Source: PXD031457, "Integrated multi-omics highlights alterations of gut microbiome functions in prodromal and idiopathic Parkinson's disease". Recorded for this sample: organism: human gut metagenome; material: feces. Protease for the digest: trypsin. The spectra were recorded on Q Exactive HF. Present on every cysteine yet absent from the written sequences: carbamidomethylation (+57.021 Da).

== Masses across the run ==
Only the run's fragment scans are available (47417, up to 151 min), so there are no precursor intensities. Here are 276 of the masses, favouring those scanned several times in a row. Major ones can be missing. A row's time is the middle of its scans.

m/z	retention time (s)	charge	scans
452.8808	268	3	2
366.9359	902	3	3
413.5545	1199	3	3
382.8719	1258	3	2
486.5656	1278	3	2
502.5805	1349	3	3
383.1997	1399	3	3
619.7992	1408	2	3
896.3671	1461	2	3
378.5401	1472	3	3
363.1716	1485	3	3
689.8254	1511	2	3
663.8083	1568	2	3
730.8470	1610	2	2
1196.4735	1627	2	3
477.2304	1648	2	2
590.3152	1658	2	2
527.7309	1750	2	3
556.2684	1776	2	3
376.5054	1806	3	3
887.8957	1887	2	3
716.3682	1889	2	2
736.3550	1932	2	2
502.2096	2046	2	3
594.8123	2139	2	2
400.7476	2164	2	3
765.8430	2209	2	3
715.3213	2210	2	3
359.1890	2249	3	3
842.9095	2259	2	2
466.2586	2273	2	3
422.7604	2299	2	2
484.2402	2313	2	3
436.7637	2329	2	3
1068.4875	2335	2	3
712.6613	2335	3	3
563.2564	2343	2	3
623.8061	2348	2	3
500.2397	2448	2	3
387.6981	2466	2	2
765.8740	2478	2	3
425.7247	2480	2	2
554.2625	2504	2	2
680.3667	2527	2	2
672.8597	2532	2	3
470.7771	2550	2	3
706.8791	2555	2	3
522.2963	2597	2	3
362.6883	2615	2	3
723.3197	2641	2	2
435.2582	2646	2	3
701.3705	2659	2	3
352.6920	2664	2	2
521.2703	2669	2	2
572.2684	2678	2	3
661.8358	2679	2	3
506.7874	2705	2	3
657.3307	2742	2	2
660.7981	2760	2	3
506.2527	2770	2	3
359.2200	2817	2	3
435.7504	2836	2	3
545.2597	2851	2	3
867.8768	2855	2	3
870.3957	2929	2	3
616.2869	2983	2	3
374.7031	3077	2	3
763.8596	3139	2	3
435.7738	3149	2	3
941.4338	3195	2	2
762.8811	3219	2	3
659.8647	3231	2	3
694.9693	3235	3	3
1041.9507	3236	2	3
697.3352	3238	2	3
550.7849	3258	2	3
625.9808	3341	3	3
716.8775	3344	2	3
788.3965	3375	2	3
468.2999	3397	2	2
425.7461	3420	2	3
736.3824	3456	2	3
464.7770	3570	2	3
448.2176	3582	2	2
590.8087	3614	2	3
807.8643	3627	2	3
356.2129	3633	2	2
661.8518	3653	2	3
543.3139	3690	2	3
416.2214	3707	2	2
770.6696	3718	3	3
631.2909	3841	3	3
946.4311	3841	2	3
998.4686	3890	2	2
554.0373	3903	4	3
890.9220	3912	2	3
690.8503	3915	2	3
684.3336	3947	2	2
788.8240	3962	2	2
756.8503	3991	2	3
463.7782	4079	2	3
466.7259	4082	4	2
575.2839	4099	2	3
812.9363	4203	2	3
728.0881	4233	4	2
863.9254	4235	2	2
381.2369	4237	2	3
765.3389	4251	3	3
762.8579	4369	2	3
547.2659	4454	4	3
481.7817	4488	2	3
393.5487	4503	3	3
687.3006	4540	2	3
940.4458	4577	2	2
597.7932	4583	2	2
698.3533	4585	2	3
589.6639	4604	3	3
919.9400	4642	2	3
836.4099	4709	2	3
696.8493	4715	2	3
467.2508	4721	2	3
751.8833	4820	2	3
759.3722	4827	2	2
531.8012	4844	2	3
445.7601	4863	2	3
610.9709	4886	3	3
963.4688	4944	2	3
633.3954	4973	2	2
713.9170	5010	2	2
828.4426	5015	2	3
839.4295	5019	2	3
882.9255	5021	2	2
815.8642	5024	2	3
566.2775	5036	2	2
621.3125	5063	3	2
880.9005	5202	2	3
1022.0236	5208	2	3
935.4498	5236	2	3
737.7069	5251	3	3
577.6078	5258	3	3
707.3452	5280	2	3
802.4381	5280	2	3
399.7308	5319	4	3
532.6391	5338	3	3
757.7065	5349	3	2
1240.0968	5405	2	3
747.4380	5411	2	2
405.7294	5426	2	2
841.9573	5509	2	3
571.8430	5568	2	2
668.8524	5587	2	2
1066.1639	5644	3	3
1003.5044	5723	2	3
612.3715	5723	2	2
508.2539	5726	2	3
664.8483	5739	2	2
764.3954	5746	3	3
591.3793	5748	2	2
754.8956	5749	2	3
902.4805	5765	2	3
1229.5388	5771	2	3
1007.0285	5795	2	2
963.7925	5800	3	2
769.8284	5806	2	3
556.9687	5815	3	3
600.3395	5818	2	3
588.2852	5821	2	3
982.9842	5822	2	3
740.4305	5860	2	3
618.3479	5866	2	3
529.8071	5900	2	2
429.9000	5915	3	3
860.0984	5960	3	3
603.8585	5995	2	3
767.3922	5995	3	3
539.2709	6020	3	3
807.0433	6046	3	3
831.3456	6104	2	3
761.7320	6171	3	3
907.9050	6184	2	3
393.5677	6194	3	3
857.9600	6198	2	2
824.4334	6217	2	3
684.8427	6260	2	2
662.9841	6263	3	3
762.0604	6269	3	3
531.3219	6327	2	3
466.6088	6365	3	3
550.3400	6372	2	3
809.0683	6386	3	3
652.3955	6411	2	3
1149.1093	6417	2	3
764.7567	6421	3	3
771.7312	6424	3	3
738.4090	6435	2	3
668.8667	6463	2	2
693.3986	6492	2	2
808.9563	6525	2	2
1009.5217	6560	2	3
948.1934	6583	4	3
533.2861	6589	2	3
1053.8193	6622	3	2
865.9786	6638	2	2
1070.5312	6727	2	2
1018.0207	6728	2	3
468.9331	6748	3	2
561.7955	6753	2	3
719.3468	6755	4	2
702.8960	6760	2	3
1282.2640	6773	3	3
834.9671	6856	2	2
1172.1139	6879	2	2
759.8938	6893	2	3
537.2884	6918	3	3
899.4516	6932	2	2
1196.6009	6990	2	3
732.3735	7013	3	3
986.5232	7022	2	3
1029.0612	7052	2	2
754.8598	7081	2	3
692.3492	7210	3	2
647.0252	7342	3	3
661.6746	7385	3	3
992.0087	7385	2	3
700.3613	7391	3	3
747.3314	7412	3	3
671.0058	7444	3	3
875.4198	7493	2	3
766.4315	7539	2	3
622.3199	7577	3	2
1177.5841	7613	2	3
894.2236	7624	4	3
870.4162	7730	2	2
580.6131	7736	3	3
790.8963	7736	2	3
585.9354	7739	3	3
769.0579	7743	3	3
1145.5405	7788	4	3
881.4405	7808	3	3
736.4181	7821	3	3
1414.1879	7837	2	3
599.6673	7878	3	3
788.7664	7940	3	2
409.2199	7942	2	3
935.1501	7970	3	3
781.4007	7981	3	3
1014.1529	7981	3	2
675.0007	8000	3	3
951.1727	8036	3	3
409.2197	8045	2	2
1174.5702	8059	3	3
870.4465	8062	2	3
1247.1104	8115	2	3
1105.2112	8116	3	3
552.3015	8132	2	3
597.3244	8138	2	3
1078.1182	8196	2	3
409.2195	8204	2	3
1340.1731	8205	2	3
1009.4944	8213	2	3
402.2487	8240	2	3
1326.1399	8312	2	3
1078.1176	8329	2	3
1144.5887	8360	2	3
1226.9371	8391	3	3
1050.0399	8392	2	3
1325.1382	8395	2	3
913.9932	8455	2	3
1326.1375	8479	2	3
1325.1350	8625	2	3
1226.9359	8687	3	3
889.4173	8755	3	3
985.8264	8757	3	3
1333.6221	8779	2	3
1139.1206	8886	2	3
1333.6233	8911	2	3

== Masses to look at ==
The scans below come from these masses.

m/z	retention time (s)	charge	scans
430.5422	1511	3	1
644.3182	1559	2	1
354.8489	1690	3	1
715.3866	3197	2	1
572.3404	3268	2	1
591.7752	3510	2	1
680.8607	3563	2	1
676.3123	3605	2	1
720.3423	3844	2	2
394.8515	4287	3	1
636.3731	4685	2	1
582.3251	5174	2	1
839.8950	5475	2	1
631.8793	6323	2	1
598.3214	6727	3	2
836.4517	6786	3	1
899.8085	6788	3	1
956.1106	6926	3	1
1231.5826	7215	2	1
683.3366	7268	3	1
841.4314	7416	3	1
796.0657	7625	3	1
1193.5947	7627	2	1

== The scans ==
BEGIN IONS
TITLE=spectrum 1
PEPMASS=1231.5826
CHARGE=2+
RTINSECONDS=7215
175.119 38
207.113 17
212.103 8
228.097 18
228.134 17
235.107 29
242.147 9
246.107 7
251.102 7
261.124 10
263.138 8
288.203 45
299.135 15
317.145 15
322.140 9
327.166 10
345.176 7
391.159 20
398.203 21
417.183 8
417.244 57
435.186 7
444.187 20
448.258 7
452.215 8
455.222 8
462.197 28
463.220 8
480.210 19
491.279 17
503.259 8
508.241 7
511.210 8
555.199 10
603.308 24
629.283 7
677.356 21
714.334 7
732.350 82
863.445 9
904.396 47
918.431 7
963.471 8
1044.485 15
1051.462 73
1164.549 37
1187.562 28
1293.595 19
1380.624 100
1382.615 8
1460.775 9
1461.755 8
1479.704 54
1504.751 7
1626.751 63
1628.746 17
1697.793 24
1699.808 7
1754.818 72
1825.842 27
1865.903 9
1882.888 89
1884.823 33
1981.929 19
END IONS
Leading candidate: AYSSAVGAGAFVSEIFGDEADELR via the M+1 peak
Estimated probability: 99%
Fragment annotation: y12 1380.624 | y18 1882.888 | y6 732.350 | y9 1051.462 | y16 1754.818 | y14 1626.751 | y3 417.244 | y13 1479.704 | y8 904.396 | y2 288.203 | y1 175.119 | y10 1164.549 | b2 235.107 | b5-H2O 462.197 | y17 1825.842 | y5 603.308 | y15 1697.793 | b4-H2O 391.159 | b5 480.210 | y11 1293.595 | y19 1981.929 | SSA-H2O internal 228.097 | a2 207.113 | AVG internal 228.134 | b3 322.140 | FVSE internal 463.220 | a5 452.215 | SSA internal 246.107 | SSAV internal 345.176 | y6-H2O 714.334 | YS internal 251.102

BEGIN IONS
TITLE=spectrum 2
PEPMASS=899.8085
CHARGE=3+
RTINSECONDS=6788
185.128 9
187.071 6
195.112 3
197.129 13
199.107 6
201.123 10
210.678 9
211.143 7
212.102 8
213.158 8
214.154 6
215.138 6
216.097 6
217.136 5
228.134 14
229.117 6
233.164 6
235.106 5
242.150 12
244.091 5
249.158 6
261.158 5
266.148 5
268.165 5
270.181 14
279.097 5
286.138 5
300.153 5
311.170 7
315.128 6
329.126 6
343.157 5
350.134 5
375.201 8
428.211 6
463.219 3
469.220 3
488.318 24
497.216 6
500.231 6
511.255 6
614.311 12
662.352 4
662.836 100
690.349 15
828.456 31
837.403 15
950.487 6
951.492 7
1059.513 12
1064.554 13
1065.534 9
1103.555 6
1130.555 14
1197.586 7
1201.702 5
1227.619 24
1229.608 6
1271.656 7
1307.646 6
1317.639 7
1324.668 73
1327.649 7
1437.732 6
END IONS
Leading candidate: LAYDAGVFINPVIPPACAPQDTLVR
Estimated probability: 99%
Fragment annotation: y12++ 662.836 | y12 1324.668 | y7 828.456 | y11 1227.619 | y4 488.318 | b8 837.403 | b7 690.349 | y10 1130.555 | IN internal 228.134 | b10 1064.554 | PV internal 197.129 | y11++ 614.311 | y9 1059.513 | b2 185.128 | VI internal 213.158 | NP internal 212.102 | FIN internal 375.201 | IP internal 211.143 | NPV internal 311.170 | b9 isotope 951.492 | y12-NH3 1307.646 | PAC internal 329.126 | PPACA internal 497.216 | DA internal 187.071 | TL internal 215.138 | y13 1437.732 | QD-CO internal 216.097 | b9 950.487 | FI-CO internal 233.164 | YD internal 279.097 | FI internal 261.158 | AYD internal 350.134 | PPA internal 266.148 | QD internal 244.091 | AY internal 235.106 | a7 662.352 | PP internal 195.112 | b4 463.219

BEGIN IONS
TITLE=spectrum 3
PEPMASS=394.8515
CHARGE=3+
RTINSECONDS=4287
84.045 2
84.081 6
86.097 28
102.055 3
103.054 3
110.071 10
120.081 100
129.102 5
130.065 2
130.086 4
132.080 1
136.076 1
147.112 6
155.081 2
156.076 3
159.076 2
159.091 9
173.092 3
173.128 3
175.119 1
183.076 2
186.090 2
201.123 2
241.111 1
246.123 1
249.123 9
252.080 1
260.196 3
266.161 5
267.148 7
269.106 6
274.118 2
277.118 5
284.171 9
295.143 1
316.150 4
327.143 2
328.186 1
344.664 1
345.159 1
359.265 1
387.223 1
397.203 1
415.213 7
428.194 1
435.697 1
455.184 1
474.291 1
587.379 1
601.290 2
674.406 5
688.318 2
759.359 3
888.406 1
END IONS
Leading candidate: FFEASWMHK
Estimated probability: 99%
Fragment annotation: immonium F 120.081 | immonium H 110.071 | y2 284.171 | FE-CO internal 249.123 | immonium W 159.091 | a2 267.148 | y3 415.213 | y1 147.112 | MH internal 269.106 | immonium K-NH3 84.081 | y2-H2O 266.161 | FE internal 277.118 | y1-H2O 129.102 | y1-NH3 130.086 | y6 759.359 | immonium E 102.055 | y5 688.318 | y4 601.290 | immonium E-H2O 84.045 | AS internal 159.076 | SW internal 274.118 | y5++ 344.664 | b2 295.143 | y3-H2O 397.203 | y7-H2O++ 435.697 | SW-CO internal 246.123 | y7 888.406 | WMH internal 455.184 | MH-CO internal 241.111

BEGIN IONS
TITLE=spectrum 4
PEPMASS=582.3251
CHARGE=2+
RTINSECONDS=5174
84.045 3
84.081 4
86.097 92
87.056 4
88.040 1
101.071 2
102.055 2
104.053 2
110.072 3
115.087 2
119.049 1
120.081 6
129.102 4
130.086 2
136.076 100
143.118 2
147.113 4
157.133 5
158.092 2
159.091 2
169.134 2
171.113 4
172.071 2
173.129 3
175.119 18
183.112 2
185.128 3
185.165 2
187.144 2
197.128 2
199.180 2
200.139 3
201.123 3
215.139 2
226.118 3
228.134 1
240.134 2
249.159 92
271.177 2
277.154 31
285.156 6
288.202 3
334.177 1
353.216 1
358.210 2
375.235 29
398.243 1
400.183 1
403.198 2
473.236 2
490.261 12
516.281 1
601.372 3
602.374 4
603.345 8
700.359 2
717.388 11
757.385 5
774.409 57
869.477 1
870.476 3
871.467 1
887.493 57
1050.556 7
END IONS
Leading candidate: LYLGNLDSLR
Estimated probability: 99%
Fragment annotation: immonium Y 136.076 | a2 249.159 | immonium L/I 86.097 | y7 774.409 | y8 887.493 | b2 277.154 | y3 375.235 | y1 175.119 | y4 490.261 | y6 717.388 | y5 603.345 | y9 1050.556 | LGN internal 285.156 | y7-NH3 757.385 | LG internal 171.113 | immonium N 87.056 | SL internal 201.123 | SL-CO internal 173.129 | y2 288.202 | NL-CO internal 200.139 | GN internal 172.071 | y1-NH3 158.092 | SL-H2O internal 183.112 | LG-CO internal 143.118 | y6-NH3 700.359 | y4-NH3 473.236 | y2-NH3 271.177 | y3-NH3 358.210 | immonium D 88.040 | GNLD internal 400.183 | NL internal 228.134 | YLG internal 334.177 | y8-H2O 869.477

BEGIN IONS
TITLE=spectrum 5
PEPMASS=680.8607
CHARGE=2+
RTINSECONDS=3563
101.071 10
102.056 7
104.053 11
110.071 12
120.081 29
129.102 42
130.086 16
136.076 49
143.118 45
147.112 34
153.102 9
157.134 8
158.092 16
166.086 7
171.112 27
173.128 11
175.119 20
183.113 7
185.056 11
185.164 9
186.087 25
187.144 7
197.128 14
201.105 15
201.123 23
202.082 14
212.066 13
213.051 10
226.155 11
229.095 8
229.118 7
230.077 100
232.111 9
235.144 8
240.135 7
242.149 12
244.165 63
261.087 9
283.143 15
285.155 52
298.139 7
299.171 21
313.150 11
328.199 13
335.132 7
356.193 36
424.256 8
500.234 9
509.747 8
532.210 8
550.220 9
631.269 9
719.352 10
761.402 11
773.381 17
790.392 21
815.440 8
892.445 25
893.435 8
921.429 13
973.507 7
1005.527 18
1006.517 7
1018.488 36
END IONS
Leading candidate: AVNAIMTTDTVPK
Estimated probability: 99%
Fragment annotation: y2 244.165 | b3 285.155 | a2 143.118 | y1-H2O 129.102 | b4 356.193 | b10 1018.488 | y1 147.112 | b2 171.112 | y8 892.445 | NAI internal 299.171 | y9 1005.527 | y1-NH3 130.086 | a4 328.199 | y2-H2O 226.155 | y7 761.402 | immonium M 104.053 | b2-H2O 153.102

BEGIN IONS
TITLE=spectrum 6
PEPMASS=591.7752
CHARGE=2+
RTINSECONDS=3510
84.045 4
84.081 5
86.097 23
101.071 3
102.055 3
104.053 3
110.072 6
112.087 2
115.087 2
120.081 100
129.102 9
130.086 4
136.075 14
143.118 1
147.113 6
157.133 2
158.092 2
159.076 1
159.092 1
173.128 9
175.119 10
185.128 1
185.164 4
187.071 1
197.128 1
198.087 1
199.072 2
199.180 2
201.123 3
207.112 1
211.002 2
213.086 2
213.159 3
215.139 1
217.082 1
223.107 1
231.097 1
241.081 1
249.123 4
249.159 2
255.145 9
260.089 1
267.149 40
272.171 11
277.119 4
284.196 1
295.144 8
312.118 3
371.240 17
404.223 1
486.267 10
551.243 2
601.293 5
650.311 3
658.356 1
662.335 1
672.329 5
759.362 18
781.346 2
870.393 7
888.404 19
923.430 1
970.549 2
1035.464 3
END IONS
Same neutral mass as scan 3, at another charge, but 13 min earlier. Recurring here: scan 3's b2, y1, y4, y6 and y7.
Leading candidate: FFEASWMHK
Estimated probability: 95%
Fragment annotation: immonium F 120.081 | a2 267.149 | y7 888.404 | y6 759.362 | y1-H2O 129.102 | b2 295.144 | y7-H2O 870.393 | y1 147.113 | immonium H 110.072 | immonium K-NH3 84.081 | y4 601.293 | y1-NH3 130.086 | immonium E-H2O 84.045 | FE-CO internal 249.123 | FE internal 277.119 | immonium E 102.055 | y8 1035.464 | immonium M 104.053 | AS internal 159.076 | immonium W 159.092

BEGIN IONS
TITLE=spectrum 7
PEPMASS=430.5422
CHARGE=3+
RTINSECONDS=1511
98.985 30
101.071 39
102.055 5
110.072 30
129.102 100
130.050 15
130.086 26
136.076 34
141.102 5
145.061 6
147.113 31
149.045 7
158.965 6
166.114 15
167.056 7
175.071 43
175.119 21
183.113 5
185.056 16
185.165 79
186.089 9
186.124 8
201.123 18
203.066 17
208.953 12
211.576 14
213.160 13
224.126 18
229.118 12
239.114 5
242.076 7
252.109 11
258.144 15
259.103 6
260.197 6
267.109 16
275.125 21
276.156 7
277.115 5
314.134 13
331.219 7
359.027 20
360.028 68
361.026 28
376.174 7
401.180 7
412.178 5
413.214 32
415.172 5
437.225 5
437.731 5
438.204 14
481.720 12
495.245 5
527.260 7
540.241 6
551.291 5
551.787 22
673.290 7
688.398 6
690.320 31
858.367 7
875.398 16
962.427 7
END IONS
Leading candidate: VLDSGQYNHEK
Estimated probability: 99%
Fragment annotation: y1-H2O 129.102 | a2 185.165 | immonium Q 101.071 | immonium Y 136.076 | y3 413.214 | y5 690.320 | y1 147.113 | immonium H 110.072 | y1-NH3 130.086 | y7 875.398 | y2-H2O 258.144 | y7++ 438.204 | b2 213.160 | y8++ 481.720 | y4 527.260 | y7-NH3 858.367 | y5-NH3 673.290 | y2 276.156 | y8 962.427 | y6-NH3++ 401.180 | immonium E 102.055 | YNH internal 415.172

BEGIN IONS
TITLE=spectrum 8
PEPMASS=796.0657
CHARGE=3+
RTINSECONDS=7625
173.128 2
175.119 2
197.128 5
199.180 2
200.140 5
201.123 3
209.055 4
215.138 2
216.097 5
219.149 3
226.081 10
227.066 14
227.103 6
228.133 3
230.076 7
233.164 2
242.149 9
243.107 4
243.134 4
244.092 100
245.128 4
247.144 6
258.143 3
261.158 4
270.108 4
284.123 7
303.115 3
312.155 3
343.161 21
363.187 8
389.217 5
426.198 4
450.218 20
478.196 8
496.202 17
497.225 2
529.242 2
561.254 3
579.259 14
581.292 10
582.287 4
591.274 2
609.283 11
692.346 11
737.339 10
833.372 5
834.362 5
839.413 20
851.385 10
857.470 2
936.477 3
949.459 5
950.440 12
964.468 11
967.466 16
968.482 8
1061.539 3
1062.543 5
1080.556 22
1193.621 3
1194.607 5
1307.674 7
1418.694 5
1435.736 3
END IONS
Leading candidate: DQVPDGPEIQNIIQFLESSEK
Estimated probability: 99%
Fragment annotation: b2 244.092 | y9 1080.556 | b3 343.161 | y4 450.218 | y7 839.413 | PDGPE internal 496.202 | y8 967.466 | b2-NH3 227.066 | y5 579.259 | y8-NH3 950.440 | PDGPEI internal 609.283 | y6 692.346 | b2-H2O 226.081 | IQ internal 242.149 | y3 363.187 | y11 1307.674 | GPE internal 284.123 | PE internal 227.103 | a2 216.097 | y9-H2O 1062.543 | VP internal 197.128 | y12-NH3 1418.694 | IQF internal 389.217 | QV-CO internal 200.140 | y8-H2O 949.459 | PDG internal 270.108 | QN internal 243.107 | FL internal 261.158 | PEIQN internal 582.287 | EI internal 243.134 | y12 1435.736 | y2-H2O 258.143 | QV internal 228.133 | VPD internal 312.155 | y10 1193.621 | y5-H2O 561.254 | FL-CO internal 233.164 | EI-CO internal 215.138

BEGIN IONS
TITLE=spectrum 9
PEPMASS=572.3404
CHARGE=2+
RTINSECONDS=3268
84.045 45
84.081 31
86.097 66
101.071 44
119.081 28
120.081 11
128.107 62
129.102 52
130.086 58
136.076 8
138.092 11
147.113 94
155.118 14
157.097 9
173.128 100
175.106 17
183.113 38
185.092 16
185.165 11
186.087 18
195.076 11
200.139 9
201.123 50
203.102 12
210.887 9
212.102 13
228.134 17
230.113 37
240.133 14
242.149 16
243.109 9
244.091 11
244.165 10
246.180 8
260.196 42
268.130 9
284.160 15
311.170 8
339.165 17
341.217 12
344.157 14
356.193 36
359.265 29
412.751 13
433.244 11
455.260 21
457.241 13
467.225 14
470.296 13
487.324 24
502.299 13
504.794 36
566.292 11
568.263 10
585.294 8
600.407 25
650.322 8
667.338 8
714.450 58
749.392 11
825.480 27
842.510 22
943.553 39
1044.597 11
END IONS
Leading candidate: VTTQNLQVLK
Estimated probability: 99%
Fragment annotation: a2 173.128 | y1 147.113 | immonium L/I 86.097 | y6 714.450 | y1-NH3 130.086 | y1-H2O 129.102 | b2 201.123 | immonium Q-NH3 84.045 | immonium Q 101.071 | y2 260.196 | y8 943.553 | b2-H2O 183.113 | TQ internal 230.113 | QNL internal 356.193 | immonium K-NH3 84.081 | y3 359.265 | y7-NH3 825.480 | y5 600.407 | y4 487.324 | y7 842.510 | NLQV internal 455.260 | TT-CO internal 175.106 | NL internal 228.134 | TT-H2O internal 185.092 | LQ internal 242.149 | b3-H2O 284.160 | TQN internal 344.157 | TQNL internal 457.241 | TQ-H2O internal 212.102 | y4-NH3 470.296 | TT internal 203.102 | LQV internal 341.217 | y9 1044.597 | NL-CO internal 200.139 | QN internal 243.109

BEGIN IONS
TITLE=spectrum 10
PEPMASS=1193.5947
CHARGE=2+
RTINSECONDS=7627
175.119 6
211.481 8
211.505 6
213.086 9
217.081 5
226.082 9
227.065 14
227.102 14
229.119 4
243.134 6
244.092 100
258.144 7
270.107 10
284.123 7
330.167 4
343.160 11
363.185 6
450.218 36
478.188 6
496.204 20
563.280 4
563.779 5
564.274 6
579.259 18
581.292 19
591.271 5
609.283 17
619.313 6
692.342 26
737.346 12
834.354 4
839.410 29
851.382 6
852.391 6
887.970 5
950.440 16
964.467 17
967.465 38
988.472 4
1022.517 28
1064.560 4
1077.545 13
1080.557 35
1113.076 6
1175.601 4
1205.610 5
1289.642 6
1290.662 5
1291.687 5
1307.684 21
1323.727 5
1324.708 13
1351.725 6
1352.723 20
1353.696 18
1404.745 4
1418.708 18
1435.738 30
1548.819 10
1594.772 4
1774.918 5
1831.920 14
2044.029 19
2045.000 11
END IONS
Same neutral mass as scan 8, in a different charge state and at about the same time. Recurring here: scan 8's y4, y5, y6, y7, y8, y9, y11 and y12.
Leading candidate: DQVPDGPEIQNIIQFLESSEK
Estimated probability: 99%
Fragment annotation: b2 244.092 | y8 967.465 | y4 450.218 | y9 1080.557 | y12 1435.738 | y7 839.410 | y18++ 1022.517 | y6 692.342 | y11 1307.684 | PDGPE internal 496.204 | y18 2044.029 | y5 579.259 | y12-NH3 1418.708 | PDGPEI internal 609.283 | y8-NH3 950.440 | b2-NH3 227.065 | PE internal 227.102 | y16 1831.920 | b3 343.160 | y13 1548.819 | PDG internal 270.107 | PD internal 213.086 | b2-H2O 226.082 | GPE internal 284.123 | y2-H2O 258.144 | y3 363.185 | EI internal 243.134 | y15++ 887.970 | y15 1774.918 | ES internal 217.081 | y11-NH3 1290.662 | LES internal 330.167

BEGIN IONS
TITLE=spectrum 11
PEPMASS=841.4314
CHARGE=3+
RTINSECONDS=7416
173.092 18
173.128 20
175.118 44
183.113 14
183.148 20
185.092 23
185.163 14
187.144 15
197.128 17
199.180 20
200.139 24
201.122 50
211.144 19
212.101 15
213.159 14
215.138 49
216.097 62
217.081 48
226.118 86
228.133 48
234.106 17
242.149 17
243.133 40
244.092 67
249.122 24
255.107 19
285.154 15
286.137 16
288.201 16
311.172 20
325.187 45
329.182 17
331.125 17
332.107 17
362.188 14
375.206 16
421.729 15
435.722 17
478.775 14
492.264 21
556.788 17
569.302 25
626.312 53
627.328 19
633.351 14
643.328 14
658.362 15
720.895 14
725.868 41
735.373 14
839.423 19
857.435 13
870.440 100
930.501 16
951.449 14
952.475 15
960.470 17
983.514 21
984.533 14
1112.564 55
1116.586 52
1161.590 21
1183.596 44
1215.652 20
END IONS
Leading candidate: DRPSLGPFLEATTTLNLFTVDQS
Estimated probability: 90%
Fragment annotation: b8 870.440 | y2-H2O 216.097 | b10 1112.564 | b6 626.312 | y2-NH3 217.081 | b11 1183.596 | b5 569.302 | b9++ 492.264 | b9 983.514 | b2-NH3 255.107 | y3-H2O 331.125 | b8++ 435.722 | y3-NH3 332.107 | b10++ 556.788 | y2 234.106 | b5++ 285.154 | b7++ 362.188 | b16++ 857.435

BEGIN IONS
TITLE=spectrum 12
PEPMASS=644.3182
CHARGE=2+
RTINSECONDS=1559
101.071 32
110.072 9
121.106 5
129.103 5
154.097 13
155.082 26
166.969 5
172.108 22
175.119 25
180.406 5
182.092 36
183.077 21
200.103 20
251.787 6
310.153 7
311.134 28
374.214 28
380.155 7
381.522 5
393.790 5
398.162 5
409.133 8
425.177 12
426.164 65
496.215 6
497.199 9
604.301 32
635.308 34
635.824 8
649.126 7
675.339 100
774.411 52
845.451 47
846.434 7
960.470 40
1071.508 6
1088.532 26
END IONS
Leading candidate: QAQDAVATEAQR
Estimated probability: 99%
Fragment annotation: y6 675.339 | b4-NH3 426.164 | y7 774.411 | y8 845.451 | y9 960.470 | b2-H2O 182.092 | precursor-H2O++ 635.308 | a1 101.071 | y5 604.301 | y3 374.214 | b3-NH3 311.134 | y10 1088.532 | y1 175.119 | a2 172.108 | b2-NH3 183.077 | b2 200.103 | b4-H2O 425.177 | b5-NH3 497.199 | b3-H2O 310.153 | y10-NH3 1071.508 | b5-H2O 496.215

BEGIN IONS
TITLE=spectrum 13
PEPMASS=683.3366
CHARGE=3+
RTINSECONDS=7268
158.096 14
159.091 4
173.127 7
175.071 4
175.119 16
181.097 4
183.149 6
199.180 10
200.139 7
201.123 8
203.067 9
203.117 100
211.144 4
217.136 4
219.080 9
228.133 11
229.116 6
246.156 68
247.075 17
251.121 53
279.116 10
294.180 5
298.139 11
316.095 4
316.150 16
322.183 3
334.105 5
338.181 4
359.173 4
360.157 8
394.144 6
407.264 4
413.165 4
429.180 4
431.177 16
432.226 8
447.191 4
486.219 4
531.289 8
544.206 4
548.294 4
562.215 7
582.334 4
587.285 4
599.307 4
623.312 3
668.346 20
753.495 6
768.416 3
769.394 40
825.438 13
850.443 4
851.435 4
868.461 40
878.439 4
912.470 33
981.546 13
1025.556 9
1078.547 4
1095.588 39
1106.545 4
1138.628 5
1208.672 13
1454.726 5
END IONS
Leading candidate: FMDSLDMINIVTHVADAR
Estimated probability: 99%
Fragment annotation: y2 246.156 | a2 251.121 | y8 868.461 | y7 769.394 | y10 1095.588 | y6 668.346 | MD internal 247.075 | y1 175.119 | DSLD internal 431.177 | DSL internal 316.150 | y9 981.546 | y11 1208.672 | DSL-H2O internal 298.139 | IN internal 228.133 | b2 279.116 | DS internal 203.067 | MD-CO internal 219.080 | y5 531.289 | SL internal 201.123 | LDM internal 360.157 | IN-CO internal 200.139 | SL-CO internal 173.127 | LD internal 229.116 | b3 394.144 | MDS internal 334.105 | MIN internal 359.173 | DS-CO internal 175.071 | VTH internal 338.181 | y3++ 181.097 | y10++ 548.294 | y8-NH3 851.435 | MDSL internal 447.191 | MDS-H2O internal 316.095

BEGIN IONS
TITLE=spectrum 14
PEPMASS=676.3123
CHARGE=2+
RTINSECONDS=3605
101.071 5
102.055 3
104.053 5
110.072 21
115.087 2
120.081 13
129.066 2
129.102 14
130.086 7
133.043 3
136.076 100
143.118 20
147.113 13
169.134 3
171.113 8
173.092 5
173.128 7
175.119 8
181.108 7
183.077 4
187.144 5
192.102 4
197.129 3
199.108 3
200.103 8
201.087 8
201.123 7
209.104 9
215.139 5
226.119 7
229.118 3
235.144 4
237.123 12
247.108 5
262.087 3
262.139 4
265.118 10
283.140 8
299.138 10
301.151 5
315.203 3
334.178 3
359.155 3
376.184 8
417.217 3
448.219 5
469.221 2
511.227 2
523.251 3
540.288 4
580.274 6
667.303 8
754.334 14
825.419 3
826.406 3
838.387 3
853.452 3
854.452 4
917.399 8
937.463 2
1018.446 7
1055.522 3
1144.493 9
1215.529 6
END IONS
Leading candidate: GLYTYSSGFNDK
Estimated probability: 99%
Fragment annotation: immonium Y 136.076 | a2 143.118 | y1-H2O 129.102 | y7 754.334 | immonium F 120.081 | y1 147.113 | YT-CO internal 237.123 | YT internal 265.118 | y8 917.399 | y3 376.184 | y6 667.303 | b2 171.113 | y1-NH3 130.086 | y9 1018.446 | y5 580.274 | YT-H2O internal 247.108 | y2 262.139 | y4 523.251 | b4-H2O 417.217 | y3-NH3 359.155 | b3 334.178

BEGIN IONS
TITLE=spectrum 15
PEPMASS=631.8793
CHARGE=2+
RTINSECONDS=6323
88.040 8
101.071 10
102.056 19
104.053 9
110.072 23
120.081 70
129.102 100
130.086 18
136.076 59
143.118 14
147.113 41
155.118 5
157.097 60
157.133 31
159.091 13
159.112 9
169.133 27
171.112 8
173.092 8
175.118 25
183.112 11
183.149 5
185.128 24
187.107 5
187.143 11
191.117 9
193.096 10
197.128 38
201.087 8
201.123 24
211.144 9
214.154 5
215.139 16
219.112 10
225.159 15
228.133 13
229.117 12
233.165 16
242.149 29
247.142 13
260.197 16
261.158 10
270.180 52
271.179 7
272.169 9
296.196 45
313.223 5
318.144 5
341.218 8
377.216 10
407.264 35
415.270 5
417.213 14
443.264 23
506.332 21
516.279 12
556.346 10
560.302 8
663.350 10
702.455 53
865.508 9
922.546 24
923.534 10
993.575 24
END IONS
Leading candidate: GVLAGYPVVFLK
Estimated probability: 99%
Fragment annotation: a2 129.102 | immonium F 120.081 | b2 157.097 | immonium Y 136.076 | y6 702.455 | b3 270.180 | PVV internal 296.196 | y1 147.113 | PV internal 197.128 | y3 407.264 | LA-CO internal 157.133 | LAG internal 242.149 | PV-CO internal 169.133 | y8 922.546 | y9 993.575 | LA internal 185.128 | PVVF internal 443.264 | y4 506.332 | y1-NH3 130.086 | FL-CO internal 233.165 | y2 260.197 | GYPV internal 417.213 | VF internal 247.142 | PVVFL internal 556.346 | FL internal 261.158 | b4 341.218 | GYP internal 318.144 | a4 313.223

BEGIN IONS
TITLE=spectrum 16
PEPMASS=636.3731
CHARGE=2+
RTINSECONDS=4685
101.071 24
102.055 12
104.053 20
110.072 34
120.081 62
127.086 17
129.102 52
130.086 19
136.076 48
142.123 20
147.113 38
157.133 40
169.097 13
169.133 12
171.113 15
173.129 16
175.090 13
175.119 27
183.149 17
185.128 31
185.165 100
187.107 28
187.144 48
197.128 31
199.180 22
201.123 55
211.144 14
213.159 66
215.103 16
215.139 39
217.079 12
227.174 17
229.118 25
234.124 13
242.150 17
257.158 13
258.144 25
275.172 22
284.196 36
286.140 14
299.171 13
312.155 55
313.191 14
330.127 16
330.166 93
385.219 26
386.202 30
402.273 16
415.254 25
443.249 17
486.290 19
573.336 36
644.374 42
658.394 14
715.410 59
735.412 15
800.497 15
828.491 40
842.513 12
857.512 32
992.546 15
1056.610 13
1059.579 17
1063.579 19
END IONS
Leading candidate: LTDILAAGLQQK via the M+1 peak
Estimated probability: 90%
Fragment annotation: b3 330.166 | y7 715.410 | b3-H2O 312.155 | y1-H2O 129.102 | a2 187.144 | y6 644.374 | y8 828.491 | b2 215.139 | y1 147.113 | y5 573.336 | b2-H2O 197.128 | y3-NH3 386.202 | y3-H2O 385.219 | y2-NH3 258.144 | a4 415.254 | immonium Q 101.071 | y2 275.172 | y1-NH3 130.086 | b4 443.249 | AGL internal 242.150 | y10 1056.610 | y2-H2O 257.158 | GLQ internal 299.171

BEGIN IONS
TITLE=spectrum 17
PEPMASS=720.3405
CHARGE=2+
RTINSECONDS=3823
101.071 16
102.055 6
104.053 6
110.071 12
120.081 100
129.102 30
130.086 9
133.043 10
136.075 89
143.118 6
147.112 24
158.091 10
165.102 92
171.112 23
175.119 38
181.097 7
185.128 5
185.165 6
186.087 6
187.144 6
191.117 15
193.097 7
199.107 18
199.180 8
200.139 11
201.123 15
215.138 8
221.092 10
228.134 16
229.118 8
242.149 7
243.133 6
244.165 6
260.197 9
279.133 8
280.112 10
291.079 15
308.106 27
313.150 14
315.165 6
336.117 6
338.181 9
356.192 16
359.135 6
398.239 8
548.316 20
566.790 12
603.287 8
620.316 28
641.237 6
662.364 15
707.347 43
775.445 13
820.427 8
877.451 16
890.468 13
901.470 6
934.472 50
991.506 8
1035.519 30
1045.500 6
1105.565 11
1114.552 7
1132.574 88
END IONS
Leading candidate: FCPTGGISPANYR
Estimated probability: 99%
Fragment annotation: immonium F 120.081 | immonium Y 136.075 | y11 1132.574 | y9 934.472 | y6 707.347 | y1 175.119 | y10 1035.519 | y5 620.316 | b2 308.106 | GI internal 171.112 | PT internal 199.107 | GGI internal 228.134 | y8 877.451 | IS internal 201.123 | PTGG internal 313.150 | y11++ 566.790 | immonium C(cam) 133.043 | y1-NH3 158.091 | a2 280.112 | y2 338.181 | y5-NH3 603.287 | y7 820.427 | y11-H2O 1114.552 | PT-H2O internal 181.097 | AN internal 186.087 | GGIS internal 315.165 | CPT internal 359.135 | GI-CO internal 143.118

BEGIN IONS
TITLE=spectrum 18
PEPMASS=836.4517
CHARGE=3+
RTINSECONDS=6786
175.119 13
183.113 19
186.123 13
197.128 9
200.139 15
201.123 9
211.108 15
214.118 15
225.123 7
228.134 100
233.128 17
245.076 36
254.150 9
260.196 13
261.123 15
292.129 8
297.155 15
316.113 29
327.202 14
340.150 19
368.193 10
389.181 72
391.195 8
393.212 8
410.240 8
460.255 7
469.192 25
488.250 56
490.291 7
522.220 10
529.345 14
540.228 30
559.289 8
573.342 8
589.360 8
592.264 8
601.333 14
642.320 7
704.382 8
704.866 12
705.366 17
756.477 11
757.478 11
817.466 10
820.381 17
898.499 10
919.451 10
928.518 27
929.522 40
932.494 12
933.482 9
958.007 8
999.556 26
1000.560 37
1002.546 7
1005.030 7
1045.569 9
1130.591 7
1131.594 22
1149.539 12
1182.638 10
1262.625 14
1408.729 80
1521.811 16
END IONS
Leading candidate: INVTAPYQVIPEHLDIDVTELK
Estimated probability: 99%
Fragment annotation: b2 228.134 | y12 1408.729 | PYQ internal 389.181 | PYQV internal 488.250 | y20-H2O++ 1131.594 | y12++ isotope 705.366 | y13 1521.811 | a2 200.139 | b2-NH3 211.108 | PYQVI internal 601.333 | b3 327.202 | y2 260.196 | y12++ 704.866 | y8 932.494 | y7 817.466 | y10 1182.638 | y9 1045.569 | b4-H2O 410.240 | y5 589.360 | y6 704.382 | YQV internal 391.195 | y17++ 1005.030 | y4 490.291

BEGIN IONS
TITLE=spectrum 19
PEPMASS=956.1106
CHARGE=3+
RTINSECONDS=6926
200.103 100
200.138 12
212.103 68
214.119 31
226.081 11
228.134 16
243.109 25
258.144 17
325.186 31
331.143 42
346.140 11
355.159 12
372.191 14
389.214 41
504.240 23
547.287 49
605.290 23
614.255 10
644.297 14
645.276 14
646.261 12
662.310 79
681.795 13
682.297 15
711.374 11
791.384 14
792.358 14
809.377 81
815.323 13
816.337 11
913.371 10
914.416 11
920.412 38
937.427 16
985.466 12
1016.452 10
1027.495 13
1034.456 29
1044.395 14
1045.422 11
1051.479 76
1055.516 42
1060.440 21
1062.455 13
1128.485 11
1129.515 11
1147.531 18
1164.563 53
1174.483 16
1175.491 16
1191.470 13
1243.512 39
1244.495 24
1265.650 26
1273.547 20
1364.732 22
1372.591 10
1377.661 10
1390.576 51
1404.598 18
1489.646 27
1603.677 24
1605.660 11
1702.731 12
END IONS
Leading candidate: AQMVDMLSHDDFVNVINQFGTDNQK
Estimated probability: 99%
Fragment annotation: b2 200.103 | y7 809.377 | y6 662.310 | y9 1051.479 | y10 1164.563 | b12 1390.576 | b3 331.143 | y3 389.214 | b11 1243.512 | y8-NH3 920.412 | VN internal 214.119 | y9-NH3 1034.456 | b13 1489.646 | NQ internal 243.109 | b14 1603.677 | y4 504.240 | y5 605.290 | y10-NH3 1147.531 | y2-NH3 258.144 | IN internal 228.134 | y8 937.427 | y7-NH3 792.358 | y3-NH3 372.191 | y6-H2O 644.297 | IN-CO internal 200.138 | MVD internal 346.140 | b10 1128.485 | y12 1377.661

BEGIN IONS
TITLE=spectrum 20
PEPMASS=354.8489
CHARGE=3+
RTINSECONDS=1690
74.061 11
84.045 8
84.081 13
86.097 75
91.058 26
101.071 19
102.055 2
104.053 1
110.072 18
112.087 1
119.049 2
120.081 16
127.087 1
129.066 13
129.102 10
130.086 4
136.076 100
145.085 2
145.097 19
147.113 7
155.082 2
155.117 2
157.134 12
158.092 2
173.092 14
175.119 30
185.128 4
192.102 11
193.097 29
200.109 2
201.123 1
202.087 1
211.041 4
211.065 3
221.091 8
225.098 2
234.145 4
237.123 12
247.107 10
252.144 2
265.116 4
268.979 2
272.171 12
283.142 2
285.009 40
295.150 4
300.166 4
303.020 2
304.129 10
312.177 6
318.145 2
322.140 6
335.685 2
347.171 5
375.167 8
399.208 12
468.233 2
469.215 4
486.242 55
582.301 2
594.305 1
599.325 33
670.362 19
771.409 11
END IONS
Leading candidate: AGYTAISSHR
Estimated probability: 99%
Fragment annotation: immonium Y 136.076 | immonium L/I 86.097 | y4 486.242 | y5 599.325 | y1 175.119 | GY-CO internal 193.097 | a2 101.071 | TA-CO internal 145.097 | y6 670.362 | immonium H 110.072 | TA internal 173.092 | b2 129.066 | AI-CO internal 157.134 | y3 399.208 | YT-CO internal 237.123 | immonium T 74.061 | y7 771.409 | GYT-H2O internal 304.129 | YT-H2O internal 247.107 | GY internal 221.091 | b4-H2O 375.167 | GYT internal 322.140 | y2 312.177 | y5++ 300.166 | AI internal 185.128 | y4-NH3 469.215 | y2-NH3 295.150 | YT internal 265.116 | y1-NH3 158.092 | y6++ 335.685 | y3++ 200.109 | SH internal 225.098 | y4-H2O 468.233 | y5-NH3 582.301 | TA-H2O internal 155.082 | IS internal 201.123 | immonium R-NH3 112.087

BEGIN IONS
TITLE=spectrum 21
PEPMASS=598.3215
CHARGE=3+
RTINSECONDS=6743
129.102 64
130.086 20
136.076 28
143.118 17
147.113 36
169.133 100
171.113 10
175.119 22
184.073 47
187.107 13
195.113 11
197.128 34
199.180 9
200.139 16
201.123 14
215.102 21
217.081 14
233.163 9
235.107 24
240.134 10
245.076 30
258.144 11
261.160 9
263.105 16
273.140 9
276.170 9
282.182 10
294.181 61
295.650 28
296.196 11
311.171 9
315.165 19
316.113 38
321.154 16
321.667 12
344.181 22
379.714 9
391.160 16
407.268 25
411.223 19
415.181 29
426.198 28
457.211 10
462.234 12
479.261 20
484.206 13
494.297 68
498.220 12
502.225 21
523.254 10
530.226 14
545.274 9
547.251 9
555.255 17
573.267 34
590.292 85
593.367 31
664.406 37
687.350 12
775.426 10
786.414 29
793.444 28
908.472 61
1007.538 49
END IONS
Leading candidate: AKDFQPVVDEAVSLFK
Estimated probability: 99%
Fragment annotation: PV-CO internal 169.133 | b5 590.292 | y4 494.297 | y1-H2O 129.102 | y8 908.472 | y2 294.181 | y9 1007.538 | DEA internal 316.113 | y6 664.406 | y1 147.113 | b5-NH3 573.267 | PV internal 197.128 | y5 593.367 | DE internal 245.076 | b7 786.414 | VDEA internal 415.181 | b5++ 295.650 | y7 793.444 | y3 407.268 | VD internal 215.102 | y1-NH3 130.086 | b3 315.165 | PVVD internal 411.223 | AV-CO internal 143.118 | DFQ internal 391.160 | b2 200.139 | SL internal 201.123 | DE-CO internal 217.081 | VS internal 187.107 | b6 687.350 | b4 462.234 | PVV internal 296.196 | AVS internal 258.144 | y7-H2O 775.426 | AV internal 171.113 | AVS-H2O internal 240.134 | y2-H2O 276.170 | LF-CO internal 233.163 | LF internal 261.160

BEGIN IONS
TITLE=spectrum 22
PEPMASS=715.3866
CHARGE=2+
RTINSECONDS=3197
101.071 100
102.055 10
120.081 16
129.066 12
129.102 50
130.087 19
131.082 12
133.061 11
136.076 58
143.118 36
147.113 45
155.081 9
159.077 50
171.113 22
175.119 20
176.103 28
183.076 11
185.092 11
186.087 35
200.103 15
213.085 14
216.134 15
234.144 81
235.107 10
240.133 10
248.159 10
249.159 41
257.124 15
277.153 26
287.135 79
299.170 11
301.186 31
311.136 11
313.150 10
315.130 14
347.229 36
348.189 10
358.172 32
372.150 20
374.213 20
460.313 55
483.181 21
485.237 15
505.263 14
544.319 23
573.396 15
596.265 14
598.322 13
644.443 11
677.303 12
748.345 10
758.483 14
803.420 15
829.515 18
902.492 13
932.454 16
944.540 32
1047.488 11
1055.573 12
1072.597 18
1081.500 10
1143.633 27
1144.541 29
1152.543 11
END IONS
Leading candidate: TGQAQDANAILISK
Estimated probability: 99%
Fragment annotation: immonium Q 101.071 | y2 234.144 | b3 287.135 | y4 460.313 | y1-H2O 129.102 | b2 159.077 | y1 147.113 | y3 347.229 | b4 358.172 | y9 944.540 | y11 1143.633 | DANA internal 372.150 | y1-NH3 130.087 | y10 1072.597 | y8 829.515 | y2-H2O 216.134 | y5 573.396 | GQA internal 257.124 | AQD internal 315.130 | y7 758.483 | a2 131.082 | y10-NH3 1055.573 | NAI internal 299.170

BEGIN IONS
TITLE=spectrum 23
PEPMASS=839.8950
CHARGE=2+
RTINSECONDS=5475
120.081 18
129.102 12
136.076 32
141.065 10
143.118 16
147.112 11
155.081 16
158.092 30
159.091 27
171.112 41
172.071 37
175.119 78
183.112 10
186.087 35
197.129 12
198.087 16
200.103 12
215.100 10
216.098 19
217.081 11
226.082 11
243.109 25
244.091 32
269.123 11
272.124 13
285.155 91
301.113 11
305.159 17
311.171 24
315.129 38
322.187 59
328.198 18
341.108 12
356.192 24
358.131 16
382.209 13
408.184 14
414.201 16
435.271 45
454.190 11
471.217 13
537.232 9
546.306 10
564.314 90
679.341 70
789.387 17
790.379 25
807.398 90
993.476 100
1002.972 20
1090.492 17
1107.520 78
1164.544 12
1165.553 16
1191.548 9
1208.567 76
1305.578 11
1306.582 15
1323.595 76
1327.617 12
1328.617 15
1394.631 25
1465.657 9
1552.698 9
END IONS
Leading candidate: LGNADTNWQDEIFR
Estimated probability: 99%
Fragment annotation: y7 993.476 | b3 285.155 | y4 564.314 | y6 807.398 | y1 175.119 | y8 1107.520 | y9 1208.567 | y10 1323.595 | y5 679.341 | y2 322.187 | y3 435.271 | b2 171.112 | GN internal 172.071 | NA internal 186.087 | QD internal 244.091 | y1-NH3 158.092 | immonium W 159.091 | y11 1394.631 | y6-NH3 790.379 | GNA internal 243.109 | b4 356.192 | TN internal 216.098 | a4 328.198 | immonium F 120.081 | y2-NH3 305.159 | y6-H2O 789.387 | y8-NH3 1090.492 | a2 143.118 | TN-H2O internal 198.087 | y10-H2O isotope 1306.582 | b5 471.217 | y10-H2O 1305.578 | DT internal 217.081 | NAD internal 301.113 | b5-NH3 454.190 | y4-H2O 546.306 | y9-NH3 1191.548

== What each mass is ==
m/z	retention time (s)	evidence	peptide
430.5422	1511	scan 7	VLDSGQYNHEK
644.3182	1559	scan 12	QAQDAVATEAQR
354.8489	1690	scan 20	AGYTAISSHR
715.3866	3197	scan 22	TGQAQDANAILISK
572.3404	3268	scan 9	VTTQNLQVLK
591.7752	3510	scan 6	FFEASWMHK
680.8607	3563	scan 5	AVNAIMTTDTVPK
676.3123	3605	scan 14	GLYTYSSGFNDK
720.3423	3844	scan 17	FCPTGGISPANYR
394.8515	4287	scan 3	FFEASWMHK
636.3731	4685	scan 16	LTDILAAGLQQK via the M+1 peak
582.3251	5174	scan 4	LYLGNLDSLR
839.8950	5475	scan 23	LGNADTNWQDEIFR
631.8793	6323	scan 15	GVLAGYPVVFLK
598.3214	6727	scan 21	AKDFQPVVDEAVSLFK
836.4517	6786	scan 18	INVTAPYQVIPEHLDIDVTELK
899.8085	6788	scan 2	LAYDAGVFINPVIPPACAPQDTLVR
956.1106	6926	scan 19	AQMVDMLSHDDFVNVINQFGTDNQK
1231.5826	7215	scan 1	AYSSAVGAGAFVSEIFGDEADELR via the M+1 peak
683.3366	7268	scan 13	FMDSLDMINIVTHVADAR
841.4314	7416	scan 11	DRPSLGPFLEATTTLNLFTVDQS
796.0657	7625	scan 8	DQVPDGPEIQNIIQFLESSEK
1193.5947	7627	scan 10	DQVPDGPEIQNIIQFLESSEK